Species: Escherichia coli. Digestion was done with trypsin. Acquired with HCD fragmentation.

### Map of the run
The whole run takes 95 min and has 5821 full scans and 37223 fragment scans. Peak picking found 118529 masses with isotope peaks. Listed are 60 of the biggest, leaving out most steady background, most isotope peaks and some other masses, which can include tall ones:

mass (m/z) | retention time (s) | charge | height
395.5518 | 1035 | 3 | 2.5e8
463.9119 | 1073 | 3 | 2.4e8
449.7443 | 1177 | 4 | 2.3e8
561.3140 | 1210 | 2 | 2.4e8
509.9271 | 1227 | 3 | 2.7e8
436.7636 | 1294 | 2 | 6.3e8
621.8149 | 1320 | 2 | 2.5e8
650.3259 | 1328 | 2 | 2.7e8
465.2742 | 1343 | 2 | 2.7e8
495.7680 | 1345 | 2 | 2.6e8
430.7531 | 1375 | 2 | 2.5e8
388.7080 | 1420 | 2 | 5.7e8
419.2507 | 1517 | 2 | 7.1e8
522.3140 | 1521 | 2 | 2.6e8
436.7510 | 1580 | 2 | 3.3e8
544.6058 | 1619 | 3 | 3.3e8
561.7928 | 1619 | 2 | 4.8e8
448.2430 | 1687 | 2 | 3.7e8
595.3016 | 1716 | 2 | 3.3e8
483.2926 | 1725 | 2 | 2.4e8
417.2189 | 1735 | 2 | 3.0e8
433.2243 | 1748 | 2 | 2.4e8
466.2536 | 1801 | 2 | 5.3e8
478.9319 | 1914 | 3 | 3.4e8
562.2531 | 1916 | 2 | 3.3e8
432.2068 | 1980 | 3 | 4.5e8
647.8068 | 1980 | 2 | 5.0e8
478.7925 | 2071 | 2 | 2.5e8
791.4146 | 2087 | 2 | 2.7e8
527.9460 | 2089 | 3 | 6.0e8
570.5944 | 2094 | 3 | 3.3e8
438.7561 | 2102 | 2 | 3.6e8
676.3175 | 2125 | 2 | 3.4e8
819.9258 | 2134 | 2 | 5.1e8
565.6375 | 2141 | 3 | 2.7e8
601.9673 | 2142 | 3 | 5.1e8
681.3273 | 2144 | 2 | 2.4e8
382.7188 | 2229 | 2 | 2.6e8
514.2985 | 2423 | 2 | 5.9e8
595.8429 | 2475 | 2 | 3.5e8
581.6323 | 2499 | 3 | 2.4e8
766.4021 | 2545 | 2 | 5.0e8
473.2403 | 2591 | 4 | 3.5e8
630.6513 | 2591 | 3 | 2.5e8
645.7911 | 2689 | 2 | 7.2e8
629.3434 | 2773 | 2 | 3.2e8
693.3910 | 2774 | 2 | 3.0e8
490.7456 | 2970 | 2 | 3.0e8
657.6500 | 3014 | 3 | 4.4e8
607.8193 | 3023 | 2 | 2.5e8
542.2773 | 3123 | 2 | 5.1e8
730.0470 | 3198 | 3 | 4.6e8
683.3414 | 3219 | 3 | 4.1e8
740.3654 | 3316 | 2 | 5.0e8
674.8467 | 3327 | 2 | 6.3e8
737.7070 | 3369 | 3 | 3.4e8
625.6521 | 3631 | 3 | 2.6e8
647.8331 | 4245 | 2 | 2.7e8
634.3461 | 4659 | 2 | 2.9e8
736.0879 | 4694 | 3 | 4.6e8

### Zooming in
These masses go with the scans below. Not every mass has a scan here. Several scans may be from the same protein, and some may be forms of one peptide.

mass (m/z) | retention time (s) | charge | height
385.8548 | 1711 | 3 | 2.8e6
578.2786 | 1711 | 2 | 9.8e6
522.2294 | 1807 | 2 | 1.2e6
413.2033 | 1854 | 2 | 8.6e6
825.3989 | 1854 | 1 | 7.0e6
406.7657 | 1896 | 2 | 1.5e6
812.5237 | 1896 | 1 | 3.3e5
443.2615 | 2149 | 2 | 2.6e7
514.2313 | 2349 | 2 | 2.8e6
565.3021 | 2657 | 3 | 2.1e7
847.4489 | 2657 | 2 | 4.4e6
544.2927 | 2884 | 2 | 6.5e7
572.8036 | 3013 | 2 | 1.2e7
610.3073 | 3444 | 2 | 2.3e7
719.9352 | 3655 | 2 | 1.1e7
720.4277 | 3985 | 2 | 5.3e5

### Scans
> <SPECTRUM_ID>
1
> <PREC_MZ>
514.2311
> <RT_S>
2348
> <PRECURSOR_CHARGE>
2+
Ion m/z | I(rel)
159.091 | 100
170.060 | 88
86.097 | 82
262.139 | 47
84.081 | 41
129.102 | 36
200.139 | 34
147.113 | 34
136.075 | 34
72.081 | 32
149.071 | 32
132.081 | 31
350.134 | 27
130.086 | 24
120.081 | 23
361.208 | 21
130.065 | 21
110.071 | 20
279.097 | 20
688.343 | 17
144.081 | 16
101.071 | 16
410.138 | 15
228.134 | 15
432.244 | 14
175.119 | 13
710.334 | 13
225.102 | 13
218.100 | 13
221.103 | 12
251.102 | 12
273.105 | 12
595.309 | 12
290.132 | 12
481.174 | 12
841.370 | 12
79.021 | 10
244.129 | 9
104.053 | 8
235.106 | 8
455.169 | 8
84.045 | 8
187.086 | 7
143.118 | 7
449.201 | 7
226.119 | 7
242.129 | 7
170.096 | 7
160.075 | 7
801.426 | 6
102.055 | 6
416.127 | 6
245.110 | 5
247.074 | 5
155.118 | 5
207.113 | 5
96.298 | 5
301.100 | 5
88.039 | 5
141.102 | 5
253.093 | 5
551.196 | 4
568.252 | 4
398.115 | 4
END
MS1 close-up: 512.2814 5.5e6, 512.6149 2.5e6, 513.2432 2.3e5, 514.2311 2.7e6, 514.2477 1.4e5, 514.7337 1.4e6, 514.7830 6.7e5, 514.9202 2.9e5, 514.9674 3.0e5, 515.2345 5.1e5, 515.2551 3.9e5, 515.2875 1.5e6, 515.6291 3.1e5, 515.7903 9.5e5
Suggested sequence: WMDYAVDK
Confidence: confident, 99%
Fragment annotation: y1 147.11, y2 262.14, y3 361.21, y4 432.24, y5 595.31, y6 710.33, y7 841.37, y1-H2O 129.10, y1-NH3 130.09, y2-H2O 244.13, y2-NH3 245.11, a2 290.13, internal DYA 350.13, internal MDY 410.14, internal DYAV 449.20, internal MDYA 481.17, Imm-V 72.08, Imm-K-NH3 84.08, Imm-D 88.04, Imm-M 104.05, Imm-Y 136.08, Imm-W 159.09

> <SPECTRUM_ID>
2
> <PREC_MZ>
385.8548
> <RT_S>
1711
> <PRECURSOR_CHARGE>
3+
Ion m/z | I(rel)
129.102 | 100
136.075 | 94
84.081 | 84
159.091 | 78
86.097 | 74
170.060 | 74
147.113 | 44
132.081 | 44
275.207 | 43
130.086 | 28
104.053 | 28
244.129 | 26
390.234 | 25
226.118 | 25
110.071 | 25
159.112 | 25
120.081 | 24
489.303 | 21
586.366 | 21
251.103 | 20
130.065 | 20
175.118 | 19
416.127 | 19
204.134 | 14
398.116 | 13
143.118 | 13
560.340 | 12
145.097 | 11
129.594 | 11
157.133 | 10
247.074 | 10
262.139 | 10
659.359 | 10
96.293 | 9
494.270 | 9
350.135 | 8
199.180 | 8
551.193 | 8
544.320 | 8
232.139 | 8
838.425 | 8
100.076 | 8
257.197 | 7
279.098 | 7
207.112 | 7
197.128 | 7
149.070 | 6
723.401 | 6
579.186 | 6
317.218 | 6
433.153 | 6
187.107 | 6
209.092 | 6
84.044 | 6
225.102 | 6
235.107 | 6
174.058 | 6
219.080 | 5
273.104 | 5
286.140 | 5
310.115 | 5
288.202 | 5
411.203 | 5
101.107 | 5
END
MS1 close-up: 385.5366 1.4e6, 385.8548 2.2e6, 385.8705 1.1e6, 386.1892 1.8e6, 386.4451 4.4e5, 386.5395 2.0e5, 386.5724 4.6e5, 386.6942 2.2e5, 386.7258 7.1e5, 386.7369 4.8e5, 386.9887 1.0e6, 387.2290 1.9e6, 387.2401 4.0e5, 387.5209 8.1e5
Relative to scan 1, the neutral mass is about 128.09 Da heavier. The peaks in common include that scan's y1. Moved by the same mass: scan 1's y2 to 390.23 (y3 here), y3 to 489.30 (y4 here), y4 to 560.34 (y5 here), y5 to 723.40 (y6 here), y6 to 838.43 (y7 here).
Suggested sequence: WMDYAVDKK
Confidence: confident, 99%
Fragment annotation: y1 147.11, y2 275.21, y3 390.23, y4 489.30, y5 560.34, y6 723.40, y7 838.43, b3 433.15, y1-H2O 129.10, y1-NH3 130.09, y2-H2O 257.20, y2-NH3++ 129.59, y3-NH3++ 187.11, y7-NH3++ 411.20, internal AVD 286.14, internal DYA 350.14, Imm-K-NH3 84.08, Imm-K 101.11, Imm-M 104.05, Imm-Y 136.08, Imm-W 159.09

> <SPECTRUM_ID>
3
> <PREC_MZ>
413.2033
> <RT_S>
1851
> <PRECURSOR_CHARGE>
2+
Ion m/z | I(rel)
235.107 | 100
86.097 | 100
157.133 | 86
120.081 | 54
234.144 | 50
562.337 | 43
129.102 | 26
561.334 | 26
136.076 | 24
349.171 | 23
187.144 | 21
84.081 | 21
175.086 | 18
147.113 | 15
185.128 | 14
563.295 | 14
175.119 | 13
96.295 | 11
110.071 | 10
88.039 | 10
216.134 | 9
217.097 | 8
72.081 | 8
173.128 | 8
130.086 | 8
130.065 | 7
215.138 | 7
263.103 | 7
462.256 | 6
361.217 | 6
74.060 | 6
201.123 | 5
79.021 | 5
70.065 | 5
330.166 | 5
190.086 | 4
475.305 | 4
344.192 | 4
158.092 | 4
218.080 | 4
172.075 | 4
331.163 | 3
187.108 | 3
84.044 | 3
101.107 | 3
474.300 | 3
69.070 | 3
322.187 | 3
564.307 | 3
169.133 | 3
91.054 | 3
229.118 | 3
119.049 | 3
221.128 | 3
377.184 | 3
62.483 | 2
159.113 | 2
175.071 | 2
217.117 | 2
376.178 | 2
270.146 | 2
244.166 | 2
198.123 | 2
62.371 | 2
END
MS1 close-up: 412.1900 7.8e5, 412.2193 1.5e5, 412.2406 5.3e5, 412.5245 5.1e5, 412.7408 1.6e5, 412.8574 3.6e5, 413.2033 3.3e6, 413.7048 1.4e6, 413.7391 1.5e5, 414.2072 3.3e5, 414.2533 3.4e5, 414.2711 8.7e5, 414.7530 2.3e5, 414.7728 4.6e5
Suggested sequence: DFTIDSK
Confidence: confident, 99%
Fragment annotation: y1 147.11, y2 234.14, y3 349.17, y4 462.26, b2 263.10, y1-H2O 129.10, y1-NH3 130.09, y2-H2O 216.13, y2-NH3 217.12, y3-H2O 331.16, a1 88.04, a2 235.11, internal TI-CO 187.14, internal ID-CO 201.12, internal TI 215.14, internal ID 229.12, internal TID 330.17, Imm-T 74.06, Imm-K-NH3 84.08, Imm-L/I 86.10, Imm-K 101.11, Imm-F 120.08

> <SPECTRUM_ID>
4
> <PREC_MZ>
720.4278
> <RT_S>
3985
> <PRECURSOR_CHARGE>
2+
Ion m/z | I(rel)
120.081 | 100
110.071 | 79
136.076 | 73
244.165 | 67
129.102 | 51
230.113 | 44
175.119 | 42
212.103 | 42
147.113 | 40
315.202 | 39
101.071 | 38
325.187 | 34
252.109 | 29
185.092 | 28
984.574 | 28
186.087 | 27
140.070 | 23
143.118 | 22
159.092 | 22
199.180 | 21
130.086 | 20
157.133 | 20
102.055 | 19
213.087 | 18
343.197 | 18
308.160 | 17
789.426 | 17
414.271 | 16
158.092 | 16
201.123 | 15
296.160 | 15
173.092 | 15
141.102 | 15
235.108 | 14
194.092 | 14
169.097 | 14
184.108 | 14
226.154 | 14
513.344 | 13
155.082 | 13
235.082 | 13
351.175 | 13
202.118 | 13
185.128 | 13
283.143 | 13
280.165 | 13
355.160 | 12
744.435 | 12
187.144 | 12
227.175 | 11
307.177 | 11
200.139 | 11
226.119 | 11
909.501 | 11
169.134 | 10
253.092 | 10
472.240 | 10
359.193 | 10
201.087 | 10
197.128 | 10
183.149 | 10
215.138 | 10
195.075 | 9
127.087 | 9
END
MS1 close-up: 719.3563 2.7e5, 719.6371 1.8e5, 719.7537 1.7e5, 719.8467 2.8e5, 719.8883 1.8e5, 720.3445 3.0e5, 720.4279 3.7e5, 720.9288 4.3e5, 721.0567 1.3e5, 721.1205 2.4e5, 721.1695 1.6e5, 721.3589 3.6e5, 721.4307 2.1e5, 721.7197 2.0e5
Suggested sequence: QTLLGN(+0.98)SLVVVAPK
Confidence: probable, 95%
Fragment annotation: y1 147.11, y2 244.17, y3 315.20, y4 414.27, y5 513.34, y10 984.57, b2 230.11, b3 343.20, y1-H2O 129.10, y1-NH3 130.09, y2-H2O 226.15, b2-H2O 212.10, b2-NH3 213.09, b3-H2O 325.19, b9-H2O 909.50, a1 101.07, a2 202.12

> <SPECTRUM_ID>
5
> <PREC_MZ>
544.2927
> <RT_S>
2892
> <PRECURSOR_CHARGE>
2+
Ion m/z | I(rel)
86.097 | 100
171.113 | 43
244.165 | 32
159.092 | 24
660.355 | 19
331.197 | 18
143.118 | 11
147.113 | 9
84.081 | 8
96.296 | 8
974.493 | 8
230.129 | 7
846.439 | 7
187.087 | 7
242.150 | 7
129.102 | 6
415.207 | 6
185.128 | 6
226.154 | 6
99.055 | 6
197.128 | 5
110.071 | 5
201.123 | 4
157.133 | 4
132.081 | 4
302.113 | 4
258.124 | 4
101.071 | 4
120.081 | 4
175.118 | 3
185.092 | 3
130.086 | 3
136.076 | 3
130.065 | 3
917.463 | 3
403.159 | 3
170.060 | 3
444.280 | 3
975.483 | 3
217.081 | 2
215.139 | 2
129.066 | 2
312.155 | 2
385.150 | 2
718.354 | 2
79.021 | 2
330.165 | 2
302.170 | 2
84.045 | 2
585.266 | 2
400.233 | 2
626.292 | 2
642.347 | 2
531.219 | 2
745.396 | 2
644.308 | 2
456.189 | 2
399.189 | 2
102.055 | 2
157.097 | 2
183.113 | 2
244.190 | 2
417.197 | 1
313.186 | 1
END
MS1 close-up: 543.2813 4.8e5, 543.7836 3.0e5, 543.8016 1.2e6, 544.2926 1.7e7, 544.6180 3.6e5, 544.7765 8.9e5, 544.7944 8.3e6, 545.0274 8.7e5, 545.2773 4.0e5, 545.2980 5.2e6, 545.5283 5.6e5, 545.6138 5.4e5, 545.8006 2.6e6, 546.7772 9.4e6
Suggested sequence: LGAWDTLSPK
Confidence: confident, 99%
Fragment annotation: y1 147.11, y2 244.17, y3 331.20, y4 444.28, y6 660.36, y7 846.44, y8 917.46, y9 974.49, b2 171.11, b3 242.15, b6 644.31, y1-H2O 129.10, y1-NH3 130.09, y2-H2O 226.15, y3-H2O 313.19, y6-H2O 642.35, y7-NH3++ 415.21, b6-H2O 626.29, a2 143.12, internal GA-CO 101.07, internal GA 129.07, internal SP-CO 157.10, internal LS-H2O 183.11, internal SP 185.09, internal TL-H2O 197.13, internal LS 201.12, internal TL 215.14, internal DT 217.08, internal AW-CO 230.13, internal AW 258.12, internal WD 302.11, internal TLS 302.17, internal DTL-H2O 312.16, internal DTL 330.17, internal WDT-H2O 385.15, internal WDT 403.16, internal DTLS 417.20, Imm-K-NH3 84.08, Imm-L/I 86.10, Imm-W 159.09

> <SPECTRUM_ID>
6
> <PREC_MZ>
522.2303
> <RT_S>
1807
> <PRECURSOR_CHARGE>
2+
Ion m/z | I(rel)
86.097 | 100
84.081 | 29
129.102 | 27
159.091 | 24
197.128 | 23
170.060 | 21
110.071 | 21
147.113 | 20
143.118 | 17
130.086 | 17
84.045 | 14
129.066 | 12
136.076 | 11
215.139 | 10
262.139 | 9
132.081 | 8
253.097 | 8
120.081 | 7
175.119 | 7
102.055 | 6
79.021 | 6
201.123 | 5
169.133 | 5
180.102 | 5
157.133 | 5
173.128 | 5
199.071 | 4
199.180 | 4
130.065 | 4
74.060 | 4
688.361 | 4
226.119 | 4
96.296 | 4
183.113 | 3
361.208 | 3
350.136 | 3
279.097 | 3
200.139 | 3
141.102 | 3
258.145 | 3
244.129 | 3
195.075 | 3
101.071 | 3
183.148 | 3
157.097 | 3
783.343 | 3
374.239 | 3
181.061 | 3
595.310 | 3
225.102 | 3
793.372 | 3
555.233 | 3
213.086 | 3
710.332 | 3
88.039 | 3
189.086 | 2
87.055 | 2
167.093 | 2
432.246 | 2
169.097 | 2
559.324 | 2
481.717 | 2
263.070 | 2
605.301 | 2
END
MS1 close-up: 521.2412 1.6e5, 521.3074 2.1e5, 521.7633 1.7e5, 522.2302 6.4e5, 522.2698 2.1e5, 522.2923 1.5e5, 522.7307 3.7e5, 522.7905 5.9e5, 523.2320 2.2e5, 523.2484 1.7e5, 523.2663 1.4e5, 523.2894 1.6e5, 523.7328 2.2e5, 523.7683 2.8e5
Against scan 1, this peptide measures about 16.00 Da heavier. Recurring here: scan 1's y1, y2, y3, y4, y5 and y6.
Suggested sequence: WM(+15.99)DYAVDK
Confidence: confident, 99%
Fragment annotation: y1 147.11, y2 262.14, y3 361.21, y4 432.25, y5 595.31, y6 710.33, y1-H2O 129.10, y1-NH3 130.09, y2-H2O 244.13, y7-CH4SO 793.37, Imm-K-NH3 84.08, Imm-D 88.04, Imm-Y 136.08, Imm-W 159.09

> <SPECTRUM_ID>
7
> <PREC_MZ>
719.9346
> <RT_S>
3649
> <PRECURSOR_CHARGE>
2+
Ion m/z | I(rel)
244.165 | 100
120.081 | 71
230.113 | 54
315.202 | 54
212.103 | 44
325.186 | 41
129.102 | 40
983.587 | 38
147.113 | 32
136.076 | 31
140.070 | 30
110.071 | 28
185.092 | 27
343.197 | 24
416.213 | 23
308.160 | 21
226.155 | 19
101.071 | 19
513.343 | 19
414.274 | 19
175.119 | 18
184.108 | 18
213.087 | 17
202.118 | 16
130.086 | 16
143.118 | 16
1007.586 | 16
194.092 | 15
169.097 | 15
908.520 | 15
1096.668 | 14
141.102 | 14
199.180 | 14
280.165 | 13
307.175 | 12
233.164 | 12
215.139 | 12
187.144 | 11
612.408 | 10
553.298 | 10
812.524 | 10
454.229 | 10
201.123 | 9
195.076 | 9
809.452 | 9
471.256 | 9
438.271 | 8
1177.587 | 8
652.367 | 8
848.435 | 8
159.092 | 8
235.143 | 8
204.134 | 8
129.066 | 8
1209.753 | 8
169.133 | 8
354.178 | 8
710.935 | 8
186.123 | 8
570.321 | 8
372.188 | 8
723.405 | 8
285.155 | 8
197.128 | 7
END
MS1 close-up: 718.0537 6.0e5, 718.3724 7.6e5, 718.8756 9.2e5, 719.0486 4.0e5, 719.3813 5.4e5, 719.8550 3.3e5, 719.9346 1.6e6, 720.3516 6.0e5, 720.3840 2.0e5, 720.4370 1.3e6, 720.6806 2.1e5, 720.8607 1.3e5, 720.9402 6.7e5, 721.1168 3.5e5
Relative to scan 4, this peptide measures about 0.99 Da lighter. The peaks in common include scan 4's b2, b3, y1, y2, y3, y4 and y5. Shifted by that mass: that scan's y10 to 983.59.
Suggested sequence: QTLLGNSLVVVAPK
Confidence: confident, 98%
Fragment annotation: y1 147.11, y2 244.17, y3 315.20, y4 414.27, y5 513.34, y6 612.41, y8 812.52, y10 983.59, y11 1096.67, y12 1209.75, b2 230.11, b3 343.20, y1-H2O 129.10, y1-NH3 130.09, y2-H2O 226.16, b2-H2O 212.10, b2-NH3 213.09, b3-H2O 325.19, b4-H2O 438.27, b8-H2O 809.45, b9-H2O 908.52, b10-H2O 1007.59, a1 101.07, a2 202.12, prec-H2O++ 710.94, internal AP-CO 141.10, internal AP 169.10, internal TL-CO 187.14, internal TL-H2O 197.13, internal SL 201.12, internal TL 215.14, internal LGN 285.16, internal LGNS 372.19

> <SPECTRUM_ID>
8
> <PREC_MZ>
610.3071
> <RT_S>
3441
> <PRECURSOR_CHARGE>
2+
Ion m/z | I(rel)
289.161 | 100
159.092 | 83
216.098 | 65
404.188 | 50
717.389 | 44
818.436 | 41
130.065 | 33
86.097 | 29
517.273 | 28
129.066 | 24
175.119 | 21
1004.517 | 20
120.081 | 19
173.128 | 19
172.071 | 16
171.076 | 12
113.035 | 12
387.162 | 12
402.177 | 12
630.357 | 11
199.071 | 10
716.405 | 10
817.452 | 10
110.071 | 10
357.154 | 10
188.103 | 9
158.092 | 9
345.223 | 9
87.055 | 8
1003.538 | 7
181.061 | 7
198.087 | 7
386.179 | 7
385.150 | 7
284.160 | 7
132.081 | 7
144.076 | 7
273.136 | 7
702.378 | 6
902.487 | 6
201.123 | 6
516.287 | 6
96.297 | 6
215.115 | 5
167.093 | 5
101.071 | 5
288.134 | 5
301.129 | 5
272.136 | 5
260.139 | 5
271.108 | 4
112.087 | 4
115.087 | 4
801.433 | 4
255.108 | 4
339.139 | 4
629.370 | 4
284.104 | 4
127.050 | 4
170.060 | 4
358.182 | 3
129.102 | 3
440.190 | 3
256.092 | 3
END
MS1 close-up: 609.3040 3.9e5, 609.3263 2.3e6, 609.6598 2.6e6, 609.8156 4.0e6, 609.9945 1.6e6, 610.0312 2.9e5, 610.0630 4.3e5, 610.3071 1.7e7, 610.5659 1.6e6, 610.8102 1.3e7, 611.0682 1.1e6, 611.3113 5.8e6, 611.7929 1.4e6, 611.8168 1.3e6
Suggested sequence: TNWTSLLN(+0.98)GGR
Confidence: confident, 99%
Fragment annotation: y1 175.12, y3 289.16, y4 404.19, y5 517.27, y6 630.36, y7 717.39, y8 818.44, y9 1004.52, b2 216.10, b3 402.18, y1-NH3 158.09, y2-NH3 215.12, y3-NH3 272.14, y4-H2O 386.18, y4-NH3 387.16, b2-H2O 198.09, b2-NH3 199.07, b3-NH3 385.15, a2 188.10, internal SL-CO 173.13, internal SL 201.12, internal WT-CO 260.14, internal NW-CO 273.14, internal WT 288.13, internal NW 301.13, Imm-L/I 86.10, Imm-N 87.06, Imm-R-NH3 112.09, Imm-W 159.09

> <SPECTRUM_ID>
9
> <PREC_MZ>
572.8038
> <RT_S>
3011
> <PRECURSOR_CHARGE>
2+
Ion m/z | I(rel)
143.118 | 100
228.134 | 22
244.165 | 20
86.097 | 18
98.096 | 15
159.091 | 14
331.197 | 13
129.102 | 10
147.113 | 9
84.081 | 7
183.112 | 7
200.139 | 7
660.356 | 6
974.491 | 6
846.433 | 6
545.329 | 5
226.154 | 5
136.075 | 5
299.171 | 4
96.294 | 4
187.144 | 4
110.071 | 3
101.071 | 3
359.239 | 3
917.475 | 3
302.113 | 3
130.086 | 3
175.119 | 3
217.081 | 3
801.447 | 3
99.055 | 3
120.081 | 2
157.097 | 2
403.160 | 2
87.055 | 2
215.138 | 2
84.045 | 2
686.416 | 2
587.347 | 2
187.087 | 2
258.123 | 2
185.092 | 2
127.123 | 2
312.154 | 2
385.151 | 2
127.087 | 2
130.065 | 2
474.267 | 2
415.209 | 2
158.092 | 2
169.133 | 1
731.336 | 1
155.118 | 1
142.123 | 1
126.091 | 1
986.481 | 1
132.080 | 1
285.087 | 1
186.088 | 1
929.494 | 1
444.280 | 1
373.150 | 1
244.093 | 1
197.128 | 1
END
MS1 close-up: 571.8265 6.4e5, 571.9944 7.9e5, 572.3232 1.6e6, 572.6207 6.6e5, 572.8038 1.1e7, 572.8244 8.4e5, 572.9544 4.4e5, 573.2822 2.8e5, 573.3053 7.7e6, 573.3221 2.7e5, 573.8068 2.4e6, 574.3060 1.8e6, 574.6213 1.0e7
Compared with scan 5, the neutral mass is about 57.02 Da heavier. Recurring here: scan 5's y1, y2, y3, y4, y6, y7, y8 and y9. Shifted by that mass: scan 5's b2 to 228.13, b3 to 299.17.
Suggested sequence: (+57.02)-LGAWDTLSPK
Confidence: probable, 85%
Competing matches: anything else - unlikely, 15%
Fragment annotation: y1 147.11, y2 244.17, y3 331.20, y4 444.28, y5 545.33, y6 660.36, y7 846.43, y8 917.48, y9 974.49, b2 228.13, b3 299.17, y1-H2O 129.10, y1-NH3 130.09, y2-H2O 226.15, y7-NH3++ 415.21, a1 143.12, a2 200.14, internal SP-CO 157.10, internal SP 185.09, internal TL-CO 187.14, internal TL-H2O 197.13, internal TL 215.14, internal DT 217.08, internal AW 258.12, internal WD 302.11, internal AWD 373.15, internal WDT-H2O 385.15, internal WDT 403.16, Imm-K-NH3 84.08, Imm-L/I 86.10, Imm-W 159.09

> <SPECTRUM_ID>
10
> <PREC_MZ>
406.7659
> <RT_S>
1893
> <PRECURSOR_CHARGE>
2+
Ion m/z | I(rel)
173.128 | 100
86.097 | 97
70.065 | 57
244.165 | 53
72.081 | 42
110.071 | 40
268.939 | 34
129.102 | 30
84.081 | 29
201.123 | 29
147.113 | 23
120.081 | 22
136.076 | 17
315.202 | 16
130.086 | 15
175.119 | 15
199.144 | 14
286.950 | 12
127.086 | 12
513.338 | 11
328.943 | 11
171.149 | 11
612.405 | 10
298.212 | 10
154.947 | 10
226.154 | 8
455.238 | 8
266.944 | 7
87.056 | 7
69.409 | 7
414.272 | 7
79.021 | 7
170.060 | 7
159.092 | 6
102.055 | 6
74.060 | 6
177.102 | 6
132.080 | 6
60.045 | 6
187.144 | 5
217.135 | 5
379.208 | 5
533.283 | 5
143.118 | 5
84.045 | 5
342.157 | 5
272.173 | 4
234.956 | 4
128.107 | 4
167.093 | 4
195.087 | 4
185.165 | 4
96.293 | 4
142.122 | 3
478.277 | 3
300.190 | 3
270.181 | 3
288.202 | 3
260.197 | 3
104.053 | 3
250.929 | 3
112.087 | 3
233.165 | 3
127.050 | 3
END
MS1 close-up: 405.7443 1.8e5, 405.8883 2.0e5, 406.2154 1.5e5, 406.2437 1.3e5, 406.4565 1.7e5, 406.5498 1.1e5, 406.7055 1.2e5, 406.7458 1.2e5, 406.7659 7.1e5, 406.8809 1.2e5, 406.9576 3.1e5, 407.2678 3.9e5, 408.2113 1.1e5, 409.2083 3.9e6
Against scan 7, the neutral mass is about 626.34 Da lighter. The peaks in common include that scan's y1, y2, y3, y4, y5 and y6.
Suggested sequence: SLVVVAPK
Confidence: confident, 99%
Fragment annotation: y1 147.11, y2 244.17, y3 315.20, y4 414.27, y5 513.34, y6 612.41, b2 201.12, b3 300.19, y1-H2O 129.10, y1-NH3 130.09, y2-H2O 226.15, a1 60.05, a2 173.13, internal VV-CO 171.15, internal VV 199.14, internal VVA 270.18, internal VVV 298.21, Imm-P 70.07, Imm-V 72.08, Imm-K-NH3 84.08, Imm-L/I 86.10

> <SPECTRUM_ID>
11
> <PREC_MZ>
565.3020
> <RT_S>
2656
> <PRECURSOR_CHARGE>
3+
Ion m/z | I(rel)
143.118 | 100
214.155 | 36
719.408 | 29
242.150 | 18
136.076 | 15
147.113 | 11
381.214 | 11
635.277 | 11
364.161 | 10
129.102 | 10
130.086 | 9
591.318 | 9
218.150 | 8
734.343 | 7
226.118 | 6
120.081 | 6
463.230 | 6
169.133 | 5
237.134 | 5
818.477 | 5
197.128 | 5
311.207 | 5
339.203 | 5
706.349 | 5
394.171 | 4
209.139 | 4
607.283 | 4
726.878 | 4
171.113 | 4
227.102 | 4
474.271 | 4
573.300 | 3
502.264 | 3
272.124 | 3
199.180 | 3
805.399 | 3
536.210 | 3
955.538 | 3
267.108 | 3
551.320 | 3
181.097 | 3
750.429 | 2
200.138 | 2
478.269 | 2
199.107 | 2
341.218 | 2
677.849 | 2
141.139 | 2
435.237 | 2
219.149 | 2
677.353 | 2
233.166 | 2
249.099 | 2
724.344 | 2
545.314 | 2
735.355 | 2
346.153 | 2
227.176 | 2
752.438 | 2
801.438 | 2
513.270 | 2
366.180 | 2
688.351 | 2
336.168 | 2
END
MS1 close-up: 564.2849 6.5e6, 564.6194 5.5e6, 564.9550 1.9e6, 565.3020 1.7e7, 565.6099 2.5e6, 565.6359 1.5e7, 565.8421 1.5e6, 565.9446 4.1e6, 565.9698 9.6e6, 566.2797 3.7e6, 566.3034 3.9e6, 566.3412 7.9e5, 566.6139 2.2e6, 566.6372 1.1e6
Suggested sequence: (+57.02)-LAVGDPEHVPAGIYAK
Confidence: probable, 85%
Competing matches: anything else - unlikely, 15%
Fragment annotation: y1 147.11, y2 218.15, y3 381.21, y5 551.32, y7 719.41, y8 818.48, y9 955.54, y9++ 478.27, y11++ 591.32, y14++ 726.88, b1 171.11, b2 242.15, b3 341.22, b5 513.27, y1-H2O 129.10, y1-NH3 130.09, y2-H2O 200.14, a1 143.12, a2 214.16, internal VP-CO 169.13, internal VP 197.13, internal PE-CO 199.11, internal HV-CO 209.14, internal PAG 226.12, internal PE 227.10, internal HV 237.13, internal EH-H2O 249.10, internal EH 267.11, internal VGD 272.12, internal PAGI 339.20, internal PEH-H2O 346.15, internal PEH 364.16, internal EHV 366.18, internal PEHV 463.23, internal PAGIY 502.26, internal PAGIYA 573.30, Imm-Y 136.08

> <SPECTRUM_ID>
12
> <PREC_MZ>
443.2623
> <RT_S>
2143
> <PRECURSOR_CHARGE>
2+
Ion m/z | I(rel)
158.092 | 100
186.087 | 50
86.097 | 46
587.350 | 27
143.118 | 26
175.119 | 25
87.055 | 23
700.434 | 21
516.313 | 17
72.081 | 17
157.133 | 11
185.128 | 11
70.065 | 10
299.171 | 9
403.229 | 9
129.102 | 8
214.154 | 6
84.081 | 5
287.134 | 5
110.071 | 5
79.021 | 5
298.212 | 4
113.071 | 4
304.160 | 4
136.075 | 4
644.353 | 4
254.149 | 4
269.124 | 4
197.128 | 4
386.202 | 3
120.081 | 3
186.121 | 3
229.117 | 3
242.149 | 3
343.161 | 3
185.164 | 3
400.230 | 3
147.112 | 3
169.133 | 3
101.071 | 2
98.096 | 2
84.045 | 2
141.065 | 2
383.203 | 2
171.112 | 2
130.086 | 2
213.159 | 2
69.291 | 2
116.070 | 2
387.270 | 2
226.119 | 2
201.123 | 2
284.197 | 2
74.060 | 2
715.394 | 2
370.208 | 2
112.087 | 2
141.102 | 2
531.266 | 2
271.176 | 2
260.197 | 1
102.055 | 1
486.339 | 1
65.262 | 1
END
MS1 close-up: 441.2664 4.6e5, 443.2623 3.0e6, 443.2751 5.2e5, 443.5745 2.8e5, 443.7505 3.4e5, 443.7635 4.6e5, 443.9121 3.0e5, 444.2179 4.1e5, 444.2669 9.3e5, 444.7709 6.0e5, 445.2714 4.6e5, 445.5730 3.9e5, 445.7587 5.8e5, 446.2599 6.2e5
Suggested sequence: (+57.02)-GALALVER
Confidence: likely, 70%
Competing matches: anything else - unlikely, 30%
Fragment annotation: y1 175.12, y2 304.16, y3 403.23, y4 516.31, y5 587.35, y6 700.43, b2 186.09, b3 299.17, b4 370.21, y2-NH3 287.13, y3-NH3 386.20, a1 87.06, a2 158.09, a3 271.18, internal AL-CO 157.13, internal AL 185.13, internal LV-CO 185.16, internal VE-CO 201.12, internal LV 213.16, internal VE 229.12, internal ALV 284.20, internal LAL 298.21, Imm-V 72.08, Imm-E-H2O 84.05, Imm-L/I 86.10, Imm-E 102.06, Imm-R-NH3 112.09

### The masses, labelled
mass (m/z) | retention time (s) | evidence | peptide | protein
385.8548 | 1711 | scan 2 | WMDYAVDKK | modA
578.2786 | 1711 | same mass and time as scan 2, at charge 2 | WMDYAVDKK | modA
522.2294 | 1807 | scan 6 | WM(+15.99)DYAVDK | modA
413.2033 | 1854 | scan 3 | DFTIDSK | modA
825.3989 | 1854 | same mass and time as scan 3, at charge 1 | DFTIDSK | modA
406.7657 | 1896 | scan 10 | SLVVVAPK | modA
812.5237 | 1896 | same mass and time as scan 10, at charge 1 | SLVVVAPK | modA
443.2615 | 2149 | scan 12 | (+57.02)-GALALVER (uncertain) | modA, if the peptide is right
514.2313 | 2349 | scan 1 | WMDYAVDK | modA
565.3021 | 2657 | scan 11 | (+57.02)-LAVGDPEHVPAGIYAK | modA
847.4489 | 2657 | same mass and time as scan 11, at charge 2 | (+57.02)-LAVGDPEHVPAGIYAK | modA
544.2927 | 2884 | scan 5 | LGAWDTLSPK | modA
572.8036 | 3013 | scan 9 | (+57.02)-LGAWDTLSPK | modA
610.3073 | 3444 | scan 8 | TNWTSLLN(+0.98)GGR | modA
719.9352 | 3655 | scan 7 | QTLLGNSLVVVAPK | modA
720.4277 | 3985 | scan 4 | QTLLGN(+0.98)SLVVVAPK | modA

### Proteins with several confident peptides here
- Scans 1, 2, 3, 4, 5, 6, 7, 8, 9, 10 and 11: 8 peptides of Molybdate-binding protein ModA (modA, P37329). These scans cover residues 86-94, 102-115, 121-154 and 160-169 of its 257 residues. Scan 12 may belong here too.